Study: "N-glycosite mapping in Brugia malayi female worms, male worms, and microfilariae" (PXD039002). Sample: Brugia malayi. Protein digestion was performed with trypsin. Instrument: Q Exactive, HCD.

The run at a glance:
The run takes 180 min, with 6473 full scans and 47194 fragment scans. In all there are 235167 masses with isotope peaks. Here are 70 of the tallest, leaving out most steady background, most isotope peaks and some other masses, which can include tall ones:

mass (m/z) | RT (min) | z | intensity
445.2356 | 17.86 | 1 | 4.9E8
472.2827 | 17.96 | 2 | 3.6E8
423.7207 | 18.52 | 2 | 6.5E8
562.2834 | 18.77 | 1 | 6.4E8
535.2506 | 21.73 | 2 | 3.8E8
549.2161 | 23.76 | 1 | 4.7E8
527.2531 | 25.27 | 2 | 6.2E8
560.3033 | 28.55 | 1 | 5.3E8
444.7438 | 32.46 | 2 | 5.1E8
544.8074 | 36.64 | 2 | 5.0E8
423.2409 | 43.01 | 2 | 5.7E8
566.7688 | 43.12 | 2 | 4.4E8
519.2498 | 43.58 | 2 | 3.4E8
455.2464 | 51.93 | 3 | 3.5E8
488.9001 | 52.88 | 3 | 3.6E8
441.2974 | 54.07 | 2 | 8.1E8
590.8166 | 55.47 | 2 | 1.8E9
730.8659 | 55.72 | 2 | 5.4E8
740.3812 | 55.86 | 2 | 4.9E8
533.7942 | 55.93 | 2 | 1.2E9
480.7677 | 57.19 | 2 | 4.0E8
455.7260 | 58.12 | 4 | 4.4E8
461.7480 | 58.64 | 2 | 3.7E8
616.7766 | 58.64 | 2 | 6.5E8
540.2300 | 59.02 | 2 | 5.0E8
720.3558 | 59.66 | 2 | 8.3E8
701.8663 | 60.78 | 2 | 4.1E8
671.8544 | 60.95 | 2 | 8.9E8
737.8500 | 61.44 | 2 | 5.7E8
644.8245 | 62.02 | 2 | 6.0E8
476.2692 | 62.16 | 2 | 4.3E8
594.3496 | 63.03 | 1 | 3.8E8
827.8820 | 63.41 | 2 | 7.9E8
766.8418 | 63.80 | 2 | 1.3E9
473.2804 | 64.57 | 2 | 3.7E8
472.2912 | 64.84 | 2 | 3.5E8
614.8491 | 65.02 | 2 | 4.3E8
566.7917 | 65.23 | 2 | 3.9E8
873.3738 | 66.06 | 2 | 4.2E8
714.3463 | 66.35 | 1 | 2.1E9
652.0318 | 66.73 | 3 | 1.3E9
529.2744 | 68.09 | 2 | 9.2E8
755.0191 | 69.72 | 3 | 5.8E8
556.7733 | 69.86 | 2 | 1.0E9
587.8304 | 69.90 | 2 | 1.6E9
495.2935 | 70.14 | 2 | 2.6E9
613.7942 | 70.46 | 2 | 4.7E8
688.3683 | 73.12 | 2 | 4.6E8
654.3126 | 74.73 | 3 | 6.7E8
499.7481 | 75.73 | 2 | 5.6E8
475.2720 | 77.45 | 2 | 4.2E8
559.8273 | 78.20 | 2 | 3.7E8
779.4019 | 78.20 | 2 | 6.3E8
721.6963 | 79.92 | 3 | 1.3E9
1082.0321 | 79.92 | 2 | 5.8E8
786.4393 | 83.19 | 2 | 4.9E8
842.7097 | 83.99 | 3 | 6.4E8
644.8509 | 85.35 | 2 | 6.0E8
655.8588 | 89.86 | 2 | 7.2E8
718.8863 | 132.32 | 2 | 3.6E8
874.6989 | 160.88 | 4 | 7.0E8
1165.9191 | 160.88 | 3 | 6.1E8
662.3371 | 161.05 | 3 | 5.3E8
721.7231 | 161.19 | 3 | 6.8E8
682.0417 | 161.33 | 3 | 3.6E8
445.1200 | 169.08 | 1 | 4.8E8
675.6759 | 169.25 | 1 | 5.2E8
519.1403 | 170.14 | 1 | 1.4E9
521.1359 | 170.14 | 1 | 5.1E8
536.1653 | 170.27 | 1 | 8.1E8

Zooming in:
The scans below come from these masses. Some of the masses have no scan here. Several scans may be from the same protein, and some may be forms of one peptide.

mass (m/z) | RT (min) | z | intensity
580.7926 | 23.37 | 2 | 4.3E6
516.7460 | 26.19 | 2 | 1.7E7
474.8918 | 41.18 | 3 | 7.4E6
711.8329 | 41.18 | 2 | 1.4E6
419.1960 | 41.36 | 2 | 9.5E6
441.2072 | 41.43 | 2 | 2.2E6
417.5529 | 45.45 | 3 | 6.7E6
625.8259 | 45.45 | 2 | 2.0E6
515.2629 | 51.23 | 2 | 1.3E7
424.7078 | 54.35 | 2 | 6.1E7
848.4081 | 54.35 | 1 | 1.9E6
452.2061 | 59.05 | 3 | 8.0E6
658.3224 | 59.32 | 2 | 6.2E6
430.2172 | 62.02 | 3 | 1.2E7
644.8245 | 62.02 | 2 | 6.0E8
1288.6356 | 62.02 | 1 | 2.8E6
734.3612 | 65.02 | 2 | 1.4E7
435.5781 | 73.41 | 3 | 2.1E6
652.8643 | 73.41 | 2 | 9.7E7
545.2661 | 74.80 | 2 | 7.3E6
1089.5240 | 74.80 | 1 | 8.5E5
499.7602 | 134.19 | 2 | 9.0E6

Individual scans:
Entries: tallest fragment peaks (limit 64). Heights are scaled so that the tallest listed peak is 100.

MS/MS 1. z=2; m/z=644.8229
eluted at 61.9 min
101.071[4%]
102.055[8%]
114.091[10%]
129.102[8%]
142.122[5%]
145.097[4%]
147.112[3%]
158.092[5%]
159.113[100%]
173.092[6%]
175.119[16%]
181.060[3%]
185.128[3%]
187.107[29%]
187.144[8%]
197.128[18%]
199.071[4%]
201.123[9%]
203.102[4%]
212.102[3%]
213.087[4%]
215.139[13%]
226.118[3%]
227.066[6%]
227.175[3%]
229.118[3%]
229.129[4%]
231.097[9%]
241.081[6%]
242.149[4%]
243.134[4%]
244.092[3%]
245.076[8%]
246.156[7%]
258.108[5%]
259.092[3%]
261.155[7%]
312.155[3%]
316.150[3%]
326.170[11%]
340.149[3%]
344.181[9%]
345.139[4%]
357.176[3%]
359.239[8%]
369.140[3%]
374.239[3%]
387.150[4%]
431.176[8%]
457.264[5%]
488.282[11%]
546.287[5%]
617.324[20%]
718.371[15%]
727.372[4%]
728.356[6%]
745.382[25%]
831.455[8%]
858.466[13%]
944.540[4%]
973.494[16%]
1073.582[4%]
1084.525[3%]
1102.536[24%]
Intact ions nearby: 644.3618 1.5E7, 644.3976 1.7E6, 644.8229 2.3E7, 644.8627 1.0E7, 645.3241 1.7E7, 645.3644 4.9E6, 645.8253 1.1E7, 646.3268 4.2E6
Peak identities: {"175.119": "y1", "246.156": "y2", "359.239": "y3", "488.282": "y4", "617.324": "y5", "745.382": "y6", "858.466": "y7", "973.494": "y8", "1102.536": "y9", "187.107": "b2", "316.150": "b3", "431.176": "b4", "158.092": "y1-NH3", "229.129": "y2-NH3", "727.372": "y6-H2O", "728.356": "y6-NH3", "1084.525": "y9-H2O", "159.113": "a2", "185.128": "int LA", "201.123": "int VE-CO", "227.066": "int ED-H2O", "229.118": "int VE", "231.097": "int EE-CO", "241.081": "int EE-H2O", "242.149": "int IQ", "243.134": "int EL", "245.076": "int ED", "258.108": "int QE", "259.092": "int EE", "357.176": "int DIQ", "369.140": "int QEE-H2O", "387.150": "int QEE", "101.071": "Imm-Q", "102.055": "Imm-E"}
Proposed peptide: SVEDIQEELAR
Estimated confidence: confident
Source protein: Bm4654, isoform b (Bm8362, A0A4E9F9L7)
Likely also present: ITELITAGDINK [z=2] - y1 147.112, b2 215.139, y2 261.155, b3 344.181, y3 374.239, b4 457.264, y5 546.287, y7 718.371, y8 831.455, y9 944.540, y10 1073.582

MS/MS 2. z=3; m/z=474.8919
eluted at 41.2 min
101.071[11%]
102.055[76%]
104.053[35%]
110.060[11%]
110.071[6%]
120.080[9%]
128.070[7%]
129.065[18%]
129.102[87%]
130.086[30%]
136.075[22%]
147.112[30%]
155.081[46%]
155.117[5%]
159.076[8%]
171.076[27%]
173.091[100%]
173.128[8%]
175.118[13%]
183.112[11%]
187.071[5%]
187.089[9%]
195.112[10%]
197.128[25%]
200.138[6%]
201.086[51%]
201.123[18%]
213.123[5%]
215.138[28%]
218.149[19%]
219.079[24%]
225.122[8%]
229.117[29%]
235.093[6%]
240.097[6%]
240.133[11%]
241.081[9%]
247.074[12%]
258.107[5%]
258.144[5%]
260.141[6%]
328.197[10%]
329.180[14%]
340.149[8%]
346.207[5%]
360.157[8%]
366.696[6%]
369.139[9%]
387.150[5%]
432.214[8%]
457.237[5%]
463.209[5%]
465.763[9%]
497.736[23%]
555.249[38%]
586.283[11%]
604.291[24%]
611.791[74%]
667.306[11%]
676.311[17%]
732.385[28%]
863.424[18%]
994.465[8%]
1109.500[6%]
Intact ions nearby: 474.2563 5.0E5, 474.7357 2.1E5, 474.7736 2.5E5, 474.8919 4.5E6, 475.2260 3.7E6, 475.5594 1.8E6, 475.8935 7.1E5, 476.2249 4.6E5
Peak identities: {"147.112": "y1", "218.149": "y2", "346.207": "y3", "604.291": "y5", "732.385": "y6", "366.696": "y6^2+", "863.424": "y7", "432.214": "y7^2+", "994.465": "y8", "497.736": "y8^2+", "1109.500": "y9", "555.249": "y9^2+", "611.791": "y10^2+", "676.311": "y11^2+", "201.086": "b2", "129.102": "y1-H2O", "130.086": "y1-NH3", "200.138": "y2-H2O", "201.123": "y2-NH3", "328.197": "y3-H2O", "329.180": "y3-NH3", "457.237": "y4-H2O", "586.283": "y5-H2O", "667.306": "y11-H2O^2+", "173.091": "a2", "219.079": "int DM-CO", "229.117": "int ID", "240.097": "int EQ-H2O", "240.133": "int KE-H2O", "247.074": "int DM", "258.107": "int EQ", "258.144": "int KE", "260.141": "int MK", "360.157": "int IDM", "369.139": "int EEQ-H2O", "387.150": "int EEQ", "101.071": "Imm-Q", "102.055": "Imm-E", "104.053": "Imm-M"}
Proposed peptide: AEIDMMKEEQAK
Estimated confidence: confident
Source protein: Bm4654, isoform b (Bm8362, A0A4E9F9L7)

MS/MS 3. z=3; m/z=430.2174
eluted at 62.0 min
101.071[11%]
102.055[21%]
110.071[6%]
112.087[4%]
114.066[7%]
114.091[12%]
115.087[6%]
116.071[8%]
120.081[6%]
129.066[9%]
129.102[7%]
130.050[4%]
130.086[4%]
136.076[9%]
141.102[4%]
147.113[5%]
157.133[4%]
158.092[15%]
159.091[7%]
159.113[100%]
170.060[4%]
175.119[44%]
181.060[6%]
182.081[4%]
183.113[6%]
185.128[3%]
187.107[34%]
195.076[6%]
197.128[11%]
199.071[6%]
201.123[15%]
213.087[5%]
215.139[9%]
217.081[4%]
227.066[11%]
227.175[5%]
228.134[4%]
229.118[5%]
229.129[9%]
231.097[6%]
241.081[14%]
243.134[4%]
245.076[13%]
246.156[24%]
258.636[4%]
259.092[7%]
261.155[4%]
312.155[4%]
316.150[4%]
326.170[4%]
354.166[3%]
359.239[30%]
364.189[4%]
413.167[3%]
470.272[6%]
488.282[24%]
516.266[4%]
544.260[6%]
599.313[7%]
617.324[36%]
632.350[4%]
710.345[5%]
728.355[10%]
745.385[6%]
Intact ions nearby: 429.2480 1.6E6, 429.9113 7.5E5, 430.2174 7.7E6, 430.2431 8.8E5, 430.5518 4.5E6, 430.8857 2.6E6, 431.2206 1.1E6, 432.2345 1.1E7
The same neutral mass as scan 1, at another charge and at about the same time. Shared peaks include that scan's b2, b3, y1, y2, y3, y4, y5 and y6.
Peak identities: {"175.119": "y1", "246.156": "y2", "359.239": "y3", "488.282": "y4", "617.324": "y5", "745.385": "y6", "187.107": "b2", "316.150": "b3", "544.260": "b5", "158.092": "y1-NH3", "229.129": "y2-NH3", "470.272": "y4-H2O", "599.313": "y5-H2O", "728.355": "y6-NH3", "364.189": "y6-H2O^2+", "413.167": "b4-H2O", "159.113": "a2", "516.266": "a5", "157.133": "int LA-CO", "185.128": "int LA", "201.123": "int VE-CO", "215.139": "int EL-CO", "217.081": "int ED-CO", "227.066": "int ED-H2O", "229.118": "int VE", "231.097": "int EE-CO", "241.081": "int EE-H2O", "243.134": "int EL", "245.076": "int ED", "259.092": "int EE", "101.071": "Imm-Q", "102.055": "Imm-E", "112.087": "Imm-R-NH3"}
Proposed peptide: SVEDIQEELAR
Estimated confidence: confident
Source protein: Bm4654, isoform b (Bm8362, A0A4E9F9L7)

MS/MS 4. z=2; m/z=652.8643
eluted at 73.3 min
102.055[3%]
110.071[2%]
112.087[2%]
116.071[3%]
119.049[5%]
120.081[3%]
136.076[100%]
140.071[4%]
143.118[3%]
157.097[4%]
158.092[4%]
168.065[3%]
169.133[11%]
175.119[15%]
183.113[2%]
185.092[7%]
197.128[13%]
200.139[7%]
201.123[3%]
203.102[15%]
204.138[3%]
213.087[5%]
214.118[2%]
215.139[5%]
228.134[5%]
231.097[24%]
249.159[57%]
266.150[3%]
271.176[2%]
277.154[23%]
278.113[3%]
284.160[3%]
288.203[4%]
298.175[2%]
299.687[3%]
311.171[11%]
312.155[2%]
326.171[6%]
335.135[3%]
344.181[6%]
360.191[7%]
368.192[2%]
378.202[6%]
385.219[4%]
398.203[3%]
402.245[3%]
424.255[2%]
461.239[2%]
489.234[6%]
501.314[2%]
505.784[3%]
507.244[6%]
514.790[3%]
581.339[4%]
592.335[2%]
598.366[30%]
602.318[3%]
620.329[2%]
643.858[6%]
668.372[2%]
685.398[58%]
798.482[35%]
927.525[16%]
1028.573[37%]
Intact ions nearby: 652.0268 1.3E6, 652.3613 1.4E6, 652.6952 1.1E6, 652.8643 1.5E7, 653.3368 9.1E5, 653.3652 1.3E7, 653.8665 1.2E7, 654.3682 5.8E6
Peak identities: {"175.119": "y1", "288.203": "y2", "402.245": "y3", "501.314": "y4", "598.366": "y5", "299.687": "y5^2+", "685.398": "y6", "798.482": "y7", "927.525": "y8", "1028.573": "y9", "514.790": "y9^2+", "277.154": "b2", "378.202": "b3", "507.244": "b4", "620.329": "b5", "158.092": "y1-NH3", "271.176": "y2-NH3", "385.219": "y3-NH3", "581.339": "y5-NH3", "668.372": "y6-NH3", "505.784": "y9-H2O^2+", "360.191": "b3-H2O", "489.234": "b4-H2O", "602.318": "b5-H2O", "249.159": "a2", "592.335": "a5", "643.858": "prec-H2O^2+", "157.097": "int SP-CO", "169.133": "int PV-CO", "183.113": "int IS-H2O", "185.092": "int SP", "197.128": "int PV", "200.139": "int NL-CO", "201.123": "int IS", "203.102": "int TE-CO", "213.087": "int TE-H2O", "214.118": "int VN", "215.139": "int LT", "228.134": "int NL", "231.097": "int TE", "266.150": "int SPV-H2O", "284.160": "int SPV", "298.175": "int ISP", "311.171": "int PVN", "326.171": "int LTE-H2O", "344.181": "int LTE", "398.203": "int SPVN", "424.255": "int PVNL", "102.055": "Imm-E", "112.087": "Imm-R-NH3", "136.076": "Imm-Y"}
Proposed peptide: YLTEISPVNLR
Estimated confidence: confident
Source protein: Bm4654, isoform b (Bm8362, A0A4E9F9L7)

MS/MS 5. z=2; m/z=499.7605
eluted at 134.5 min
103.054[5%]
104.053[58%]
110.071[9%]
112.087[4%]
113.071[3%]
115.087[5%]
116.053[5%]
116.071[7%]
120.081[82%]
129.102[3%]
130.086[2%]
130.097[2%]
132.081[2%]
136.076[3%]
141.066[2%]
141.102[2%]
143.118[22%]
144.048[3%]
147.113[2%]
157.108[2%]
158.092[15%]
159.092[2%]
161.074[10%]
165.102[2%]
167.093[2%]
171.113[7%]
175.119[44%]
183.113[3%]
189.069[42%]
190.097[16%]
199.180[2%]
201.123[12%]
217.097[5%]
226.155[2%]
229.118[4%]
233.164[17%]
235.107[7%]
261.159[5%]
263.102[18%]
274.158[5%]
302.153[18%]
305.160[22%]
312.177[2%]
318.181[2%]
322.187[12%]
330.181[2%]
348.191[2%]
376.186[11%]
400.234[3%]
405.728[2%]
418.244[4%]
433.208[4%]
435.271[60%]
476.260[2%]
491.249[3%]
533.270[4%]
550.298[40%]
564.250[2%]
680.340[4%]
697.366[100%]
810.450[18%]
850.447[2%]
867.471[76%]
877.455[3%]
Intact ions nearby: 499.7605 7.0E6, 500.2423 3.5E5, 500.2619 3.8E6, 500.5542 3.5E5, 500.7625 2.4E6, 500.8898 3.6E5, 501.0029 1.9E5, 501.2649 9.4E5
Peak identities: {"175.119": "y1", "322.187": "y2", "435.271": "y3", "550.298": "y4", "697.366": "y5", "810.450": "y6", "405.728": "y6^2+", "867.471": "y7", "189.069": "b2", "302.153": "b3", "564.250": "b5", "157.108": "y1-H2O", "158.092": "y1-NH3", "305.160": "y2-NH3", "418.244": "y3-NH3", "533.270": "y4-NH3", "680.340": "y5-NH3", "850.447": "y7-NH3", "161.074": "a2", "274.158": "a3", "491.249": "prec-NH3^2+", "143.118": "int GI-CO", "171.113": "int GI", "201.123": "int DL-CO", "229.118": "int DL", "233.164": "int IF-CO", "235.107": "int FD-CO", "261.159": "int IF", "263.102": "int FD", "318.181": "int GIF", "376.186": "int IFD", "433.208": "int GIFD", "104.053": "Imm-M", "112.087": "Imm-R-NH3", "120.081": "Imm-F"}
Proposed peptide: MGIFDLFR
Estimated confidence: confident
Source protein: Bm4654, isoform b (Bm8362, A0A4E9F9L7)

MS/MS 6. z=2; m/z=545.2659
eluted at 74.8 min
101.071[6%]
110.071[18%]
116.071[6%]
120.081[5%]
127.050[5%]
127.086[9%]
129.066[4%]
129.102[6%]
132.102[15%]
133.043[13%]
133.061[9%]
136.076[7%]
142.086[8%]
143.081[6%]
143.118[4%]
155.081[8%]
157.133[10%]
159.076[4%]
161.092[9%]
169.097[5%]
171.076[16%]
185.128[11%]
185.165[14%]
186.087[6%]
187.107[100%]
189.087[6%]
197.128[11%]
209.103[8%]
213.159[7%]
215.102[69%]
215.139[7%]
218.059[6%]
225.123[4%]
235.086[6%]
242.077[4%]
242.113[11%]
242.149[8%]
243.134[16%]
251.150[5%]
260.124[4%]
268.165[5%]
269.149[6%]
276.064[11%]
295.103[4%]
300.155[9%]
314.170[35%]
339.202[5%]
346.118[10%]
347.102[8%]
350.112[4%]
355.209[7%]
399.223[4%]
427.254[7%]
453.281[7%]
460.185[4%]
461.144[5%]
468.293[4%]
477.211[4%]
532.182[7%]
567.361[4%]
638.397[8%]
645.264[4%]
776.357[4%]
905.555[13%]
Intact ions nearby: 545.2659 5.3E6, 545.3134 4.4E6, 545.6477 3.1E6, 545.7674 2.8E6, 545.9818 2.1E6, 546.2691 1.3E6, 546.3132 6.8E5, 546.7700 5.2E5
Peak identities: {"132.102": "y1", "477.211": "y4", "776.357": "y7", "215.102": "b2", "314.170": "b3", "427.254": "b4", "242.149": "y2-H2O", "243.134": "y2-NH3", "300.155": "y3-NH3", "460.185": "y4-NH3", "645.264": "y6-H2O", "187.107": "a2", "157.133": "int IA-CO", "185.128": "int IA", "185.165": "int VI-CO", "186.087": "int GQ", "213.159": "int VI", "218.059": "int C(cam)G", "276.064": "int DC(cam)", "346.118": "int C(cam)GQ", "347.102": "int ADC(cam)", "399.223": "int VIAD", "461.144": "int DC(cam)GQ", "101.071": "Imm-Q", "133.043": "Imm-C(cam)"}
Proposed peptide: DVVIADC(cam)GQL
Estimated confidence: confident
Source protein: Peptidyl-prolyl cis-trans isomerase (Bm9806, A0A0K0K0J4)

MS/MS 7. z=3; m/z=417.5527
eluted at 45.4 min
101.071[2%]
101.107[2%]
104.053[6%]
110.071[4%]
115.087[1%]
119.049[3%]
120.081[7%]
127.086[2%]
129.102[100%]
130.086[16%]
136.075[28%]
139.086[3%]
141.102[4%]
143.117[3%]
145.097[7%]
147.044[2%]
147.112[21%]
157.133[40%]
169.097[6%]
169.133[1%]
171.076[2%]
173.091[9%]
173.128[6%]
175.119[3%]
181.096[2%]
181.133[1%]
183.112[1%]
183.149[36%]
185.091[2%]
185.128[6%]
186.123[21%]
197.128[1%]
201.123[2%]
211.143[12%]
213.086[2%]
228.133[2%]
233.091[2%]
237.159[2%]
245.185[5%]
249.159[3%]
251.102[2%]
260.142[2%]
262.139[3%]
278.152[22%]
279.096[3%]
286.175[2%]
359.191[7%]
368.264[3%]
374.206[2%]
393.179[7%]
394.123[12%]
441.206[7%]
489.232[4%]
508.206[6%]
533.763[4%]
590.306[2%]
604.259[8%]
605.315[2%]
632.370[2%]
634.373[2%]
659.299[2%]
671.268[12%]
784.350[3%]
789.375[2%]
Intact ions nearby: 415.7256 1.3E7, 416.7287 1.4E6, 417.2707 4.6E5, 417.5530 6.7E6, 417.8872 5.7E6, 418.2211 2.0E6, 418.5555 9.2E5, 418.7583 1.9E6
Peak identities: {"147.112": "y1", "278.152": "y2", "393.179": "y3", "508.206": "y4", "671.268": "y5", "784.350": "y6", "441.206": "y7^2+", "533.763": "y9^2+", "590.306": "y10^2+", "185.128": "b2", "129.102": "y1-H2O", "130.086": "y1-NH3", "260.142": "y2-H2O", "157.133": "a2", "374.206": "int PIY", "394.123": "int YDD", "489.232": "int PIYD", "604.259": "int PIYDD", "101.107": "Imm-K", "104.053": "Imm-M", "136.075": "Imm-Y"}
Proposed peptide: ALGKPIYDDMK
Estimated confidence: confident
Source protein: Bm4654, isoform b (Bm8362, A0A4E9F9L7)

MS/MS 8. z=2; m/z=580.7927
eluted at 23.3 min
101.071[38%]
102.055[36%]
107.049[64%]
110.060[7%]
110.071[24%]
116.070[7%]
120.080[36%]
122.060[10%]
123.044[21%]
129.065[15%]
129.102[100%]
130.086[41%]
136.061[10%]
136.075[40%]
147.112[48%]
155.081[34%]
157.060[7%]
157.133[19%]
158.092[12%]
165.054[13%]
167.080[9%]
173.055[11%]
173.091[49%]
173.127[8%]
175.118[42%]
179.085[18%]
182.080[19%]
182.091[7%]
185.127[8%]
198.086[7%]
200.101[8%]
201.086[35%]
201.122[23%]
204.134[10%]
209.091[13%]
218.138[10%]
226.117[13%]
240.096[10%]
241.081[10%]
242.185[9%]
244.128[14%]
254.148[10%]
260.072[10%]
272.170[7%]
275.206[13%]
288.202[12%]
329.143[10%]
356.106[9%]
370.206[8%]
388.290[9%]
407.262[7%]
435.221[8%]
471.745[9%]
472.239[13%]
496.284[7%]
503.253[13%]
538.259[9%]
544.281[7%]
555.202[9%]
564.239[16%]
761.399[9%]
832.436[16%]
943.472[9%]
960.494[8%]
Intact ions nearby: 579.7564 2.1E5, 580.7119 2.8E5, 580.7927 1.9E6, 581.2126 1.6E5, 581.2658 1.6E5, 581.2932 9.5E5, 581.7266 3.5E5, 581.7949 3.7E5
Peak identities: {"147.112": "y1", "275.206": "y2", "388.290": "y3", "761.399": "y6", "832.436": "y7", "960.494": "y8", "201.086": "b2", "329.143": "b3", "129.102": "y1-H2O", "130.086": "y1-NH3", "943.472": "y8-NH3", "471.745": "y8-H2O^2+", "472.239": "y8-NH3^2+", "173.091": "a2", "101.071": "Imm-Q", "102.055": "Imm-E"}
Proposed peptide: AEQAEEDLKK
Estimated confidence: confident
Source protein: Bm4654, isoform b (Bm8362, A0A4E9F9L7)

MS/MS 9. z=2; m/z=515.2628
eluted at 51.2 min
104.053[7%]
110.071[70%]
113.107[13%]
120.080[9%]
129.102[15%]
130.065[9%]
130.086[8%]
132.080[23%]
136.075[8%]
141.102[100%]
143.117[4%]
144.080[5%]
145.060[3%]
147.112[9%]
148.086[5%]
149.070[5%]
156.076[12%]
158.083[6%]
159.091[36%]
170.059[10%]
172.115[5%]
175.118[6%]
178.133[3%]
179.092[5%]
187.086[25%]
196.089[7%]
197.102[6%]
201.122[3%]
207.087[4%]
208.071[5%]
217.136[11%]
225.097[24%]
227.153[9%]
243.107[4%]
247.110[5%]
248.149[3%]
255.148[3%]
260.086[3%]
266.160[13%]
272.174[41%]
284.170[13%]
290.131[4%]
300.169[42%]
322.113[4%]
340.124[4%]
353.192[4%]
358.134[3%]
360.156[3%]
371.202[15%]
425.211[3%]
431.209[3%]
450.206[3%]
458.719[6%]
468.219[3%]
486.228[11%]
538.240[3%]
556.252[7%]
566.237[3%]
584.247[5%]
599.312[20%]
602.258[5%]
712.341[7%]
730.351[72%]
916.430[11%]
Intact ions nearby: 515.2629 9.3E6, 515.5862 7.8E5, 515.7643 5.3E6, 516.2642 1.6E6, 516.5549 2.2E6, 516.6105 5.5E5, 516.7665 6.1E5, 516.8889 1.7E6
Peak identities: {"147.112": "y1", "284.170": "y2", "371.202": "y3", "486.228": "y4", "599.312": "y5", "730.351": "y6", "916.430": "y7", "458.719": "y7^2+", "300.169": "b2", "431.209": "b3", "129.102": "y1-H2O", "130.086": "y1-NH3", "266.160": "y2-H2O", "353.192": "y3-H2O", "468.219": "y4-H2O", "712.341": "y6-H2O", "450.206": "y7-NH3^2+", "272.174": "a2", "197.102": "int SH-CO", "207.087": "int SH-H2O", "225.097": "int SH", "322.113": "int DSH-H2O", "340.124": "int DSH", "360.156": "int MID", "104.053": "Imm-M", "110.071": "Imm-H", "159.091": "Imm-W"}
Proposed peptide: LWMIDSHK
Estimated confidence: confident
Source protein: Bm4654, isoform b (Bm8362, A0A4E9F9L7)

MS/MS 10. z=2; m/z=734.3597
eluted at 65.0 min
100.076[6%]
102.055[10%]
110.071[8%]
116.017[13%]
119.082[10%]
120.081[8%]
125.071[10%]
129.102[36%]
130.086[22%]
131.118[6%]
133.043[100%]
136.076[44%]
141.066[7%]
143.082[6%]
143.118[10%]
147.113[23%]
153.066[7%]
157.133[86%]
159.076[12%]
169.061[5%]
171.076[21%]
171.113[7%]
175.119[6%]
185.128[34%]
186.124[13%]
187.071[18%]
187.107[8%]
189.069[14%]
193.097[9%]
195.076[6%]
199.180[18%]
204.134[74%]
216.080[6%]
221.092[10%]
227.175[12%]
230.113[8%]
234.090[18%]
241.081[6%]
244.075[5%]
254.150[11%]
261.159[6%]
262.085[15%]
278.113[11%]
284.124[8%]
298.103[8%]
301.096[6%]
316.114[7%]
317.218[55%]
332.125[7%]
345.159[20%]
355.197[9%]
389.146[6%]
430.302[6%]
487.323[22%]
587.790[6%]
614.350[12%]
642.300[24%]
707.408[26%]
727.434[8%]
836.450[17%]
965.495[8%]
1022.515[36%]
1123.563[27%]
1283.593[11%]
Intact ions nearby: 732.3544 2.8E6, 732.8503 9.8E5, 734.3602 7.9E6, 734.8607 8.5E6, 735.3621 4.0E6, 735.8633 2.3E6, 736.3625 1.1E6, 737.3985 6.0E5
Peak identities: {"147.113": "y1", "204.134": "y2", "317.218": "y3", "430.302": "y4", "487.323": "y5", "707.408": "y7", "836.450": "y8", "965.495": "y9", "1022.515": "y10", "1123.563": "y11", "1283.593": "y12", "642.300": "y12^2+", "185.128": "b2", "345.159": "b3", "129.102": "y1-H2O", "130.086": "y1-NH3", "186.124": "y2-H2O", "187.107": "y2-NH3", "157.133": "a2", "141.066": "int TG-H2O", "143.118": "int GI-CO", "159.076": "int TG", "169.061": "int GE-H2O", "171.113": "int GI", "187.071": "int GE", "193.097": "int GY-CO", "199.180": "int IL-CO", "221.092": "int GY", "227.175": "int IL", "234.090": "int C(cam)T-CO", "244.075": "int C(cam)T-H2O", "262.085": "int C(cam)T", "278.113": "int GYG", "298.103": "int GEE-H2O", "316.114": "int GEE", "102.055": "Imm-E", "133.043": "Imm-C(cam)", "136.076": "Imm-Y"}
Proposed peptide: ALC(cam)TGEEGYGILGK
Estimated confidence: confident
Source protein: Peptidyl-prolyl cis-trans isomerase (Bm9806, A0A0K0K0J4)

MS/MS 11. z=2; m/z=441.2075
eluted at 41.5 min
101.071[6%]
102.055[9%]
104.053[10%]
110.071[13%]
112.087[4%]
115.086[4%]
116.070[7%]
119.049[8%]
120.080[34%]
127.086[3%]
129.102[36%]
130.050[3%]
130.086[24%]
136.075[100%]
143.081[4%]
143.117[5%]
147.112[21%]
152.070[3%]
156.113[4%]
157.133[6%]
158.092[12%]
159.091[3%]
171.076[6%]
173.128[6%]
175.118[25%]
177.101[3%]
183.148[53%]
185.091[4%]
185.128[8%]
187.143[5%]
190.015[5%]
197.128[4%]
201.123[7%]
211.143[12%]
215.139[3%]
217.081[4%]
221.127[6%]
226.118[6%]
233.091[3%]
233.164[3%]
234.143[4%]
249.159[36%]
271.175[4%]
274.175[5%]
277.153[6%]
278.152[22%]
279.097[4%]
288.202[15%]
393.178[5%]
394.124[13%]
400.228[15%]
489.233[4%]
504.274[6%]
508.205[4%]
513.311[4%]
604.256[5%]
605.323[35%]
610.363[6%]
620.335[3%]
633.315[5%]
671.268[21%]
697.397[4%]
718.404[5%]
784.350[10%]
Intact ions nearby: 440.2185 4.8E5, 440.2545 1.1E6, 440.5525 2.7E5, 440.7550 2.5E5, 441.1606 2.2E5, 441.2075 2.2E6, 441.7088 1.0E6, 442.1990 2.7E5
Relative to scan 7, the neutral mass is about 369.24 Da lighter. Recurring here: scan 7's y1, y2, y3, y4, y5 and y6.
Peak identities: {"147.112": "y1", "278.152": "y2", "393.178": "y3", "508.205": "y4", "671.268": "y5", "784.350": "y6", "211.143": "b2", "489.233": "b4", "604.256": "b5", "129.102": "y1-H2O", "130.086": "y1-NH3", "183.148": "a2", "249.159": "int IY-CO", "277.153": "int IY", "279.097": "int YD", "394.124": "int YDD", "104.053": "Imm-M", "136.075": "Imm-Y"}
Proposed peptide: PIYDDMK
Estimated confidence: confident
Source protein: Bm4654, isoform b (Bm8362, A0A4E9F9L7)

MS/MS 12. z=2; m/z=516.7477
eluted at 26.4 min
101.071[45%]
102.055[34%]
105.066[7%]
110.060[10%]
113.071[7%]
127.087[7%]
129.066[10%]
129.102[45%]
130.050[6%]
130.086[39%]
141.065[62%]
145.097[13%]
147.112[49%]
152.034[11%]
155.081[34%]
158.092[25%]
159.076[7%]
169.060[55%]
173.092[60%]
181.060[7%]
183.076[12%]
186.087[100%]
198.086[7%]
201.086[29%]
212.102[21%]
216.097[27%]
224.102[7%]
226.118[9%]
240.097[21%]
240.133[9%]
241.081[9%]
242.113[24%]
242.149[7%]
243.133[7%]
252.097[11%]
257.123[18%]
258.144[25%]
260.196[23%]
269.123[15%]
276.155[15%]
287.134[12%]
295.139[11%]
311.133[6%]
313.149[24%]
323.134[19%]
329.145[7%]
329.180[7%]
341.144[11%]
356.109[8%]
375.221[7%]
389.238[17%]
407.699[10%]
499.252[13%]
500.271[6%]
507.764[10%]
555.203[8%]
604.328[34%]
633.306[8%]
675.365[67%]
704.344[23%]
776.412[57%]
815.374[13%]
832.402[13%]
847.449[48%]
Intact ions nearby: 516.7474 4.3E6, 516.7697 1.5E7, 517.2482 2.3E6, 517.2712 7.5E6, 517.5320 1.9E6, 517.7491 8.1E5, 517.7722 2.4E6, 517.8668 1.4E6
Against scan 8, this peptide measures about 128.09 Da lighter. Shared peaks include that scan's b2, b3 and y1. Shifted by that mass: that scan's y3 to 260.196 (y2 here), y6 to 633.306 (y5 here), y7 to 704.344 (y6 here), y8 to 832.402 (y7 here).
Peak identities: {"147.112": "y1", "260.196": "y2", "375.221": "y3", "633.306": "y5", "704.344": "y6", "832.402": "y7", "201.086": "b2", "329.145": "b3", "129.102": "y1-H2O", "130.086": "y1-NH3", "815.374": "y7-NH3", "407.699": "y7-H2O^2+", "183.076": "b2-H2O", "311.133": "b3-H2O", "173.092": "a2", "101.071": "Imm-Q", "102.055": "Imm-E"}
Proposed peptide: AEQAEEDLK
Estimated confidence: confident
Source protein: Bm4654, isoform b (Bm8362, A0A4E9F9L7)

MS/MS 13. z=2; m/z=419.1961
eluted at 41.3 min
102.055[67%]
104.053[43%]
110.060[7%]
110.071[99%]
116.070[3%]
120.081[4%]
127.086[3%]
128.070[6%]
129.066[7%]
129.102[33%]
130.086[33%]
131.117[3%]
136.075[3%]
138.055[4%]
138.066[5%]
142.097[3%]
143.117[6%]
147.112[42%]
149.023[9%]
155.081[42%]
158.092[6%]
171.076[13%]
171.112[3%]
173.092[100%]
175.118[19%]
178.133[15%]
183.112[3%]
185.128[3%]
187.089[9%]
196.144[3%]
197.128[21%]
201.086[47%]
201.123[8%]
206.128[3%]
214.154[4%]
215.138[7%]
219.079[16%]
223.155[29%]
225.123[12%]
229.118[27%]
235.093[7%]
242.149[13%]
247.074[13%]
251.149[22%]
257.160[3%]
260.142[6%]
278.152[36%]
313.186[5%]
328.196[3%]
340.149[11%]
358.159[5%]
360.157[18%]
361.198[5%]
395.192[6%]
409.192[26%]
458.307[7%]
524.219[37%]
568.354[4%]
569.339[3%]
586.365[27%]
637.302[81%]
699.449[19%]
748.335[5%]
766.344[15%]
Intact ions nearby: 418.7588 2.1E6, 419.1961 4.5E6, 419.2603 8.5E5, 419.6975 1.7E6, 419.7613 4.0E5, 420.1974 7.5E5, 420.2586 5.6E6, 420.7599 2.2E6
Relative to scan 2, the neutral mass is about 585.28 Da lighter. Shared peaks include that scan's b2 and y1. Moved by the same mass: that scan's y7 to 278.152 (y2 here), y8 to 409.192 (y3 here), y9 to 524.219 (y4 here).
Peak identities: {"147.112": "y1", "278.152": "y2", "409.192": "y3", "524.219": "y4", "637.302": "y5", "766.344": "y6", "201.086": "b2", "129.102": "y1-H2O", "130.086": "y1-NH3", "260.142": "y2-H2O", "748.335": "y6-H2O", "173.092": "a2", "201.123": "int ID-CO", "219.079": "int DM-CO", "229.118": "int ID", "247.074": "int DM", "340.149": "int EID-H2O", "358.159": "int EID", "360.157": "int IDM", "102.055": "Imm-E", "104.053": "Imm-M"}
Proposed peptide: AEIDMMK
Estimated confidence: confident
Source protein: Bm4654, isoform b (Bm8362, A0A4E9F9L7)

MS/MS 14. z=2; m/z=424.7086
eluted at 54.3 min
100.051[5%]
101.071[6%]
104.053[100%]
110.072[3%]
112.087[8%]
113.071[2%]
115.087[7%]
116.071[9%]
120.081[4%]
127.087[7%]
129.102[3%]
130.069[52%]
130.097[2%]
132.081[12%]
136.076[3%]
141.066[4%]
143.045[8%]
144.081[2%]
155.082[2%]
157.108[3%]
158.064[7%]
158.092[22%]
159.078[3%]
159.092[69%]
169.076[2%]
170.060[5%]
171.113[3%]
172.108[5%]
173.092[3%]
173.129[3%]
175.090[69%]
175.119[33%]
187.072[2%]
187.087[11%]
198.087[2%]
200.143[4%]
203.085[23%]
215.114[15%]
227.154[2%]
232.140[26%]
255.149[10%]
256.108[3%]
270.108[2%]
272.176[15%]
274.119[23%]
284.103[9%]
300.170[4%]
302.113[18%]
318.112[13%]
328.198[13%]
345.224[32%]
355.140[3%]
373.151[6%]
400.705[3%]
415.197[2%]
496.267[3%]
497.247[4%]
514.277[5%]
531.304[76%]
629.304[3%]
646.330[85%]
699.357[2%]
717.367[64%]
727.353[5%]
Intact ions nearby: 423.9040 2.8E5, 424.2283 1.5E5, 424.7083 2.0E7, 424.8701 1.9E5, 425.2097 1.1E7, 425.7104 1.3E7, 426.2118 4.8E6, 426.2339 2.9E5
Peak identities: {"175.119": "y1", "232.140": "y2", "345.224": "y3", "531.304": "y4", "646.330": "y5", "717.367": "y6", "203.085": "b2", "318.112": "b3", "157.108": "y1-H2O", "158.092": "y1-NH3", "215.114": "y2-NH3", "328.198": "y3-NH3", "514.277": "y4-NH3", "629.304": "y5-NH3", "699.357": "y6-H2O", "175.090": "a2", "159.078": "int AD-CO", "171.113": "int LG", "187.072": "int AD", "272.176": "int WL-CO", "274.119": "int DW-CO", "300.170": "int WL", "302.113": "int DW", "373.151": "int ADW", "415.197": "int DWL", "104.053": "Imm-M", "112.087": "Imm-R-NH3", "159.092": "Imm-W"}
Proposed peptide: MADWLGR
Estimated confidence: confident
Source protein: Bm4654, isoform b (Bm8362, A0A4E9F9L7)

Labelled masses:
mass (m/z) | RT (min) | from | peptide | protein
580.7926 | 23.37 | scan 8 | AEQAEEDLKK | Bm4654, isoform b (A0A4E9F9L7)
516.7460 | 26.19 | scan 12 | AEQAEEDLK | Bm4654, isoform b (A0A4E9F9L7)
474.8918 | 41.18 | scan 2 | AEIDMMKEEQAK | Bm4654, isoform b (A0A4E9F9L7)
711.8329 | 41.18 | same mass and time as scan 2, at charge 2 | AEIDMMKEEQAK | Bm4654, isoform b (A0A4E9F9L7)
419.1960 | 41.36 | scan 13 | AEIDMMK | Bm4654, isoform b (A0A4E9F9L7)
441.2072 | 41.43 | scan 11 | PIYDDMK | Bm4654, isoform b (A0A4E9F9L7)
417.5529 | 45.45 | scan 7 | ALGKPIYDDMK | Bm4654, isoform b (A0A4E9F9L7)
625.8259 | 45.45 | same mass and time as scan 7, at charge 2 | ALGKPIYDDMK | Bm4654, isoform b (A0A4E9F9L7)
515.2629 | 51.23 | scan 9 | LWMIDSHK | Bm4654, isoform b (A0A4E9F9L7)
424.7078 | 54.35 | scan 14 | MADWLGR | Bm4654, isoform b (A0A4E9F9L7)
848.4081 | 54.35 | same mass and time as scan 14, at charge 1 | MADWLGR | Bm4654, isoform b (A0A4E9F9L7)
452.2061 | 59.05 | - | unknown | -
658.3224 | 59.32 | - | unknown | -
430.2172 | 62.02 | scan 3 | SVEDIQEELAR | Bm4654, isoform b (A0A4E9F9L7)
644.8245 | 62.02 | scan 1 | SVEDIQEELAR | Bm4654, isoform b (A0A4E9F9L7)
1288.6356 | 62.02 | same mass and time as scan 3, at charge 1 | SVEDIQEELAR | Bm4654, isoform b (A0A4E9F9L7)
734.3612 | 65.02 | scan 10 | ALC(cam)TGEEGYGILGK | Peptidyl-prolyl cis-trans isomerase (A0A0K0K0J4)
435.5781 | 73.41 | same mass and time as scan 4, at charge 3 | YLTEISPVNLR | Bm4654, isoform b (A0A4E9F9L7)
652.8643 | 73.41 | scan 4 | YLTEISPVNLR | Bm4654, isoform b (A0A4E9F9L7)
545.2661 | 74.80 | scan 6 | DVVIADC(cam)GQL | Peptidyl-prolyl cis-trans isomerase (A0A0K0K0J4)
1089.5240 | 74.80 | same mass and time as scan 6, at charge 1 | DVVIADC(cam)GQL | Peptidyl-prolyl cis-trans isomerase (A0A0K0K0J4)
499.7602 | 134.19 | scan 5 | MGIFDLFR | Bm4654, isoform b (A0A4E9F9L7)

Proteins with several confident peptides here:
- Scans 1, 2, 3, 4, 5, 7, 8, 9, 11, 12, 13 and 14: 11 peptides of Bm4654, isoform b (Bm8362, A0A4E9F9L7). These scans cover residues 30-40, 78-85, 123-129, 180-190, 258-267, 276-287, 294-301 and 502-512 of its 522 residues.
- Scans 6 and 10: 2 peptides of Peptidyl-prolyl cis-trans isomerase (Bm9806, A0A0K0K0J4). These scans cover residues 38-51 and 162-171 of its 171 residues.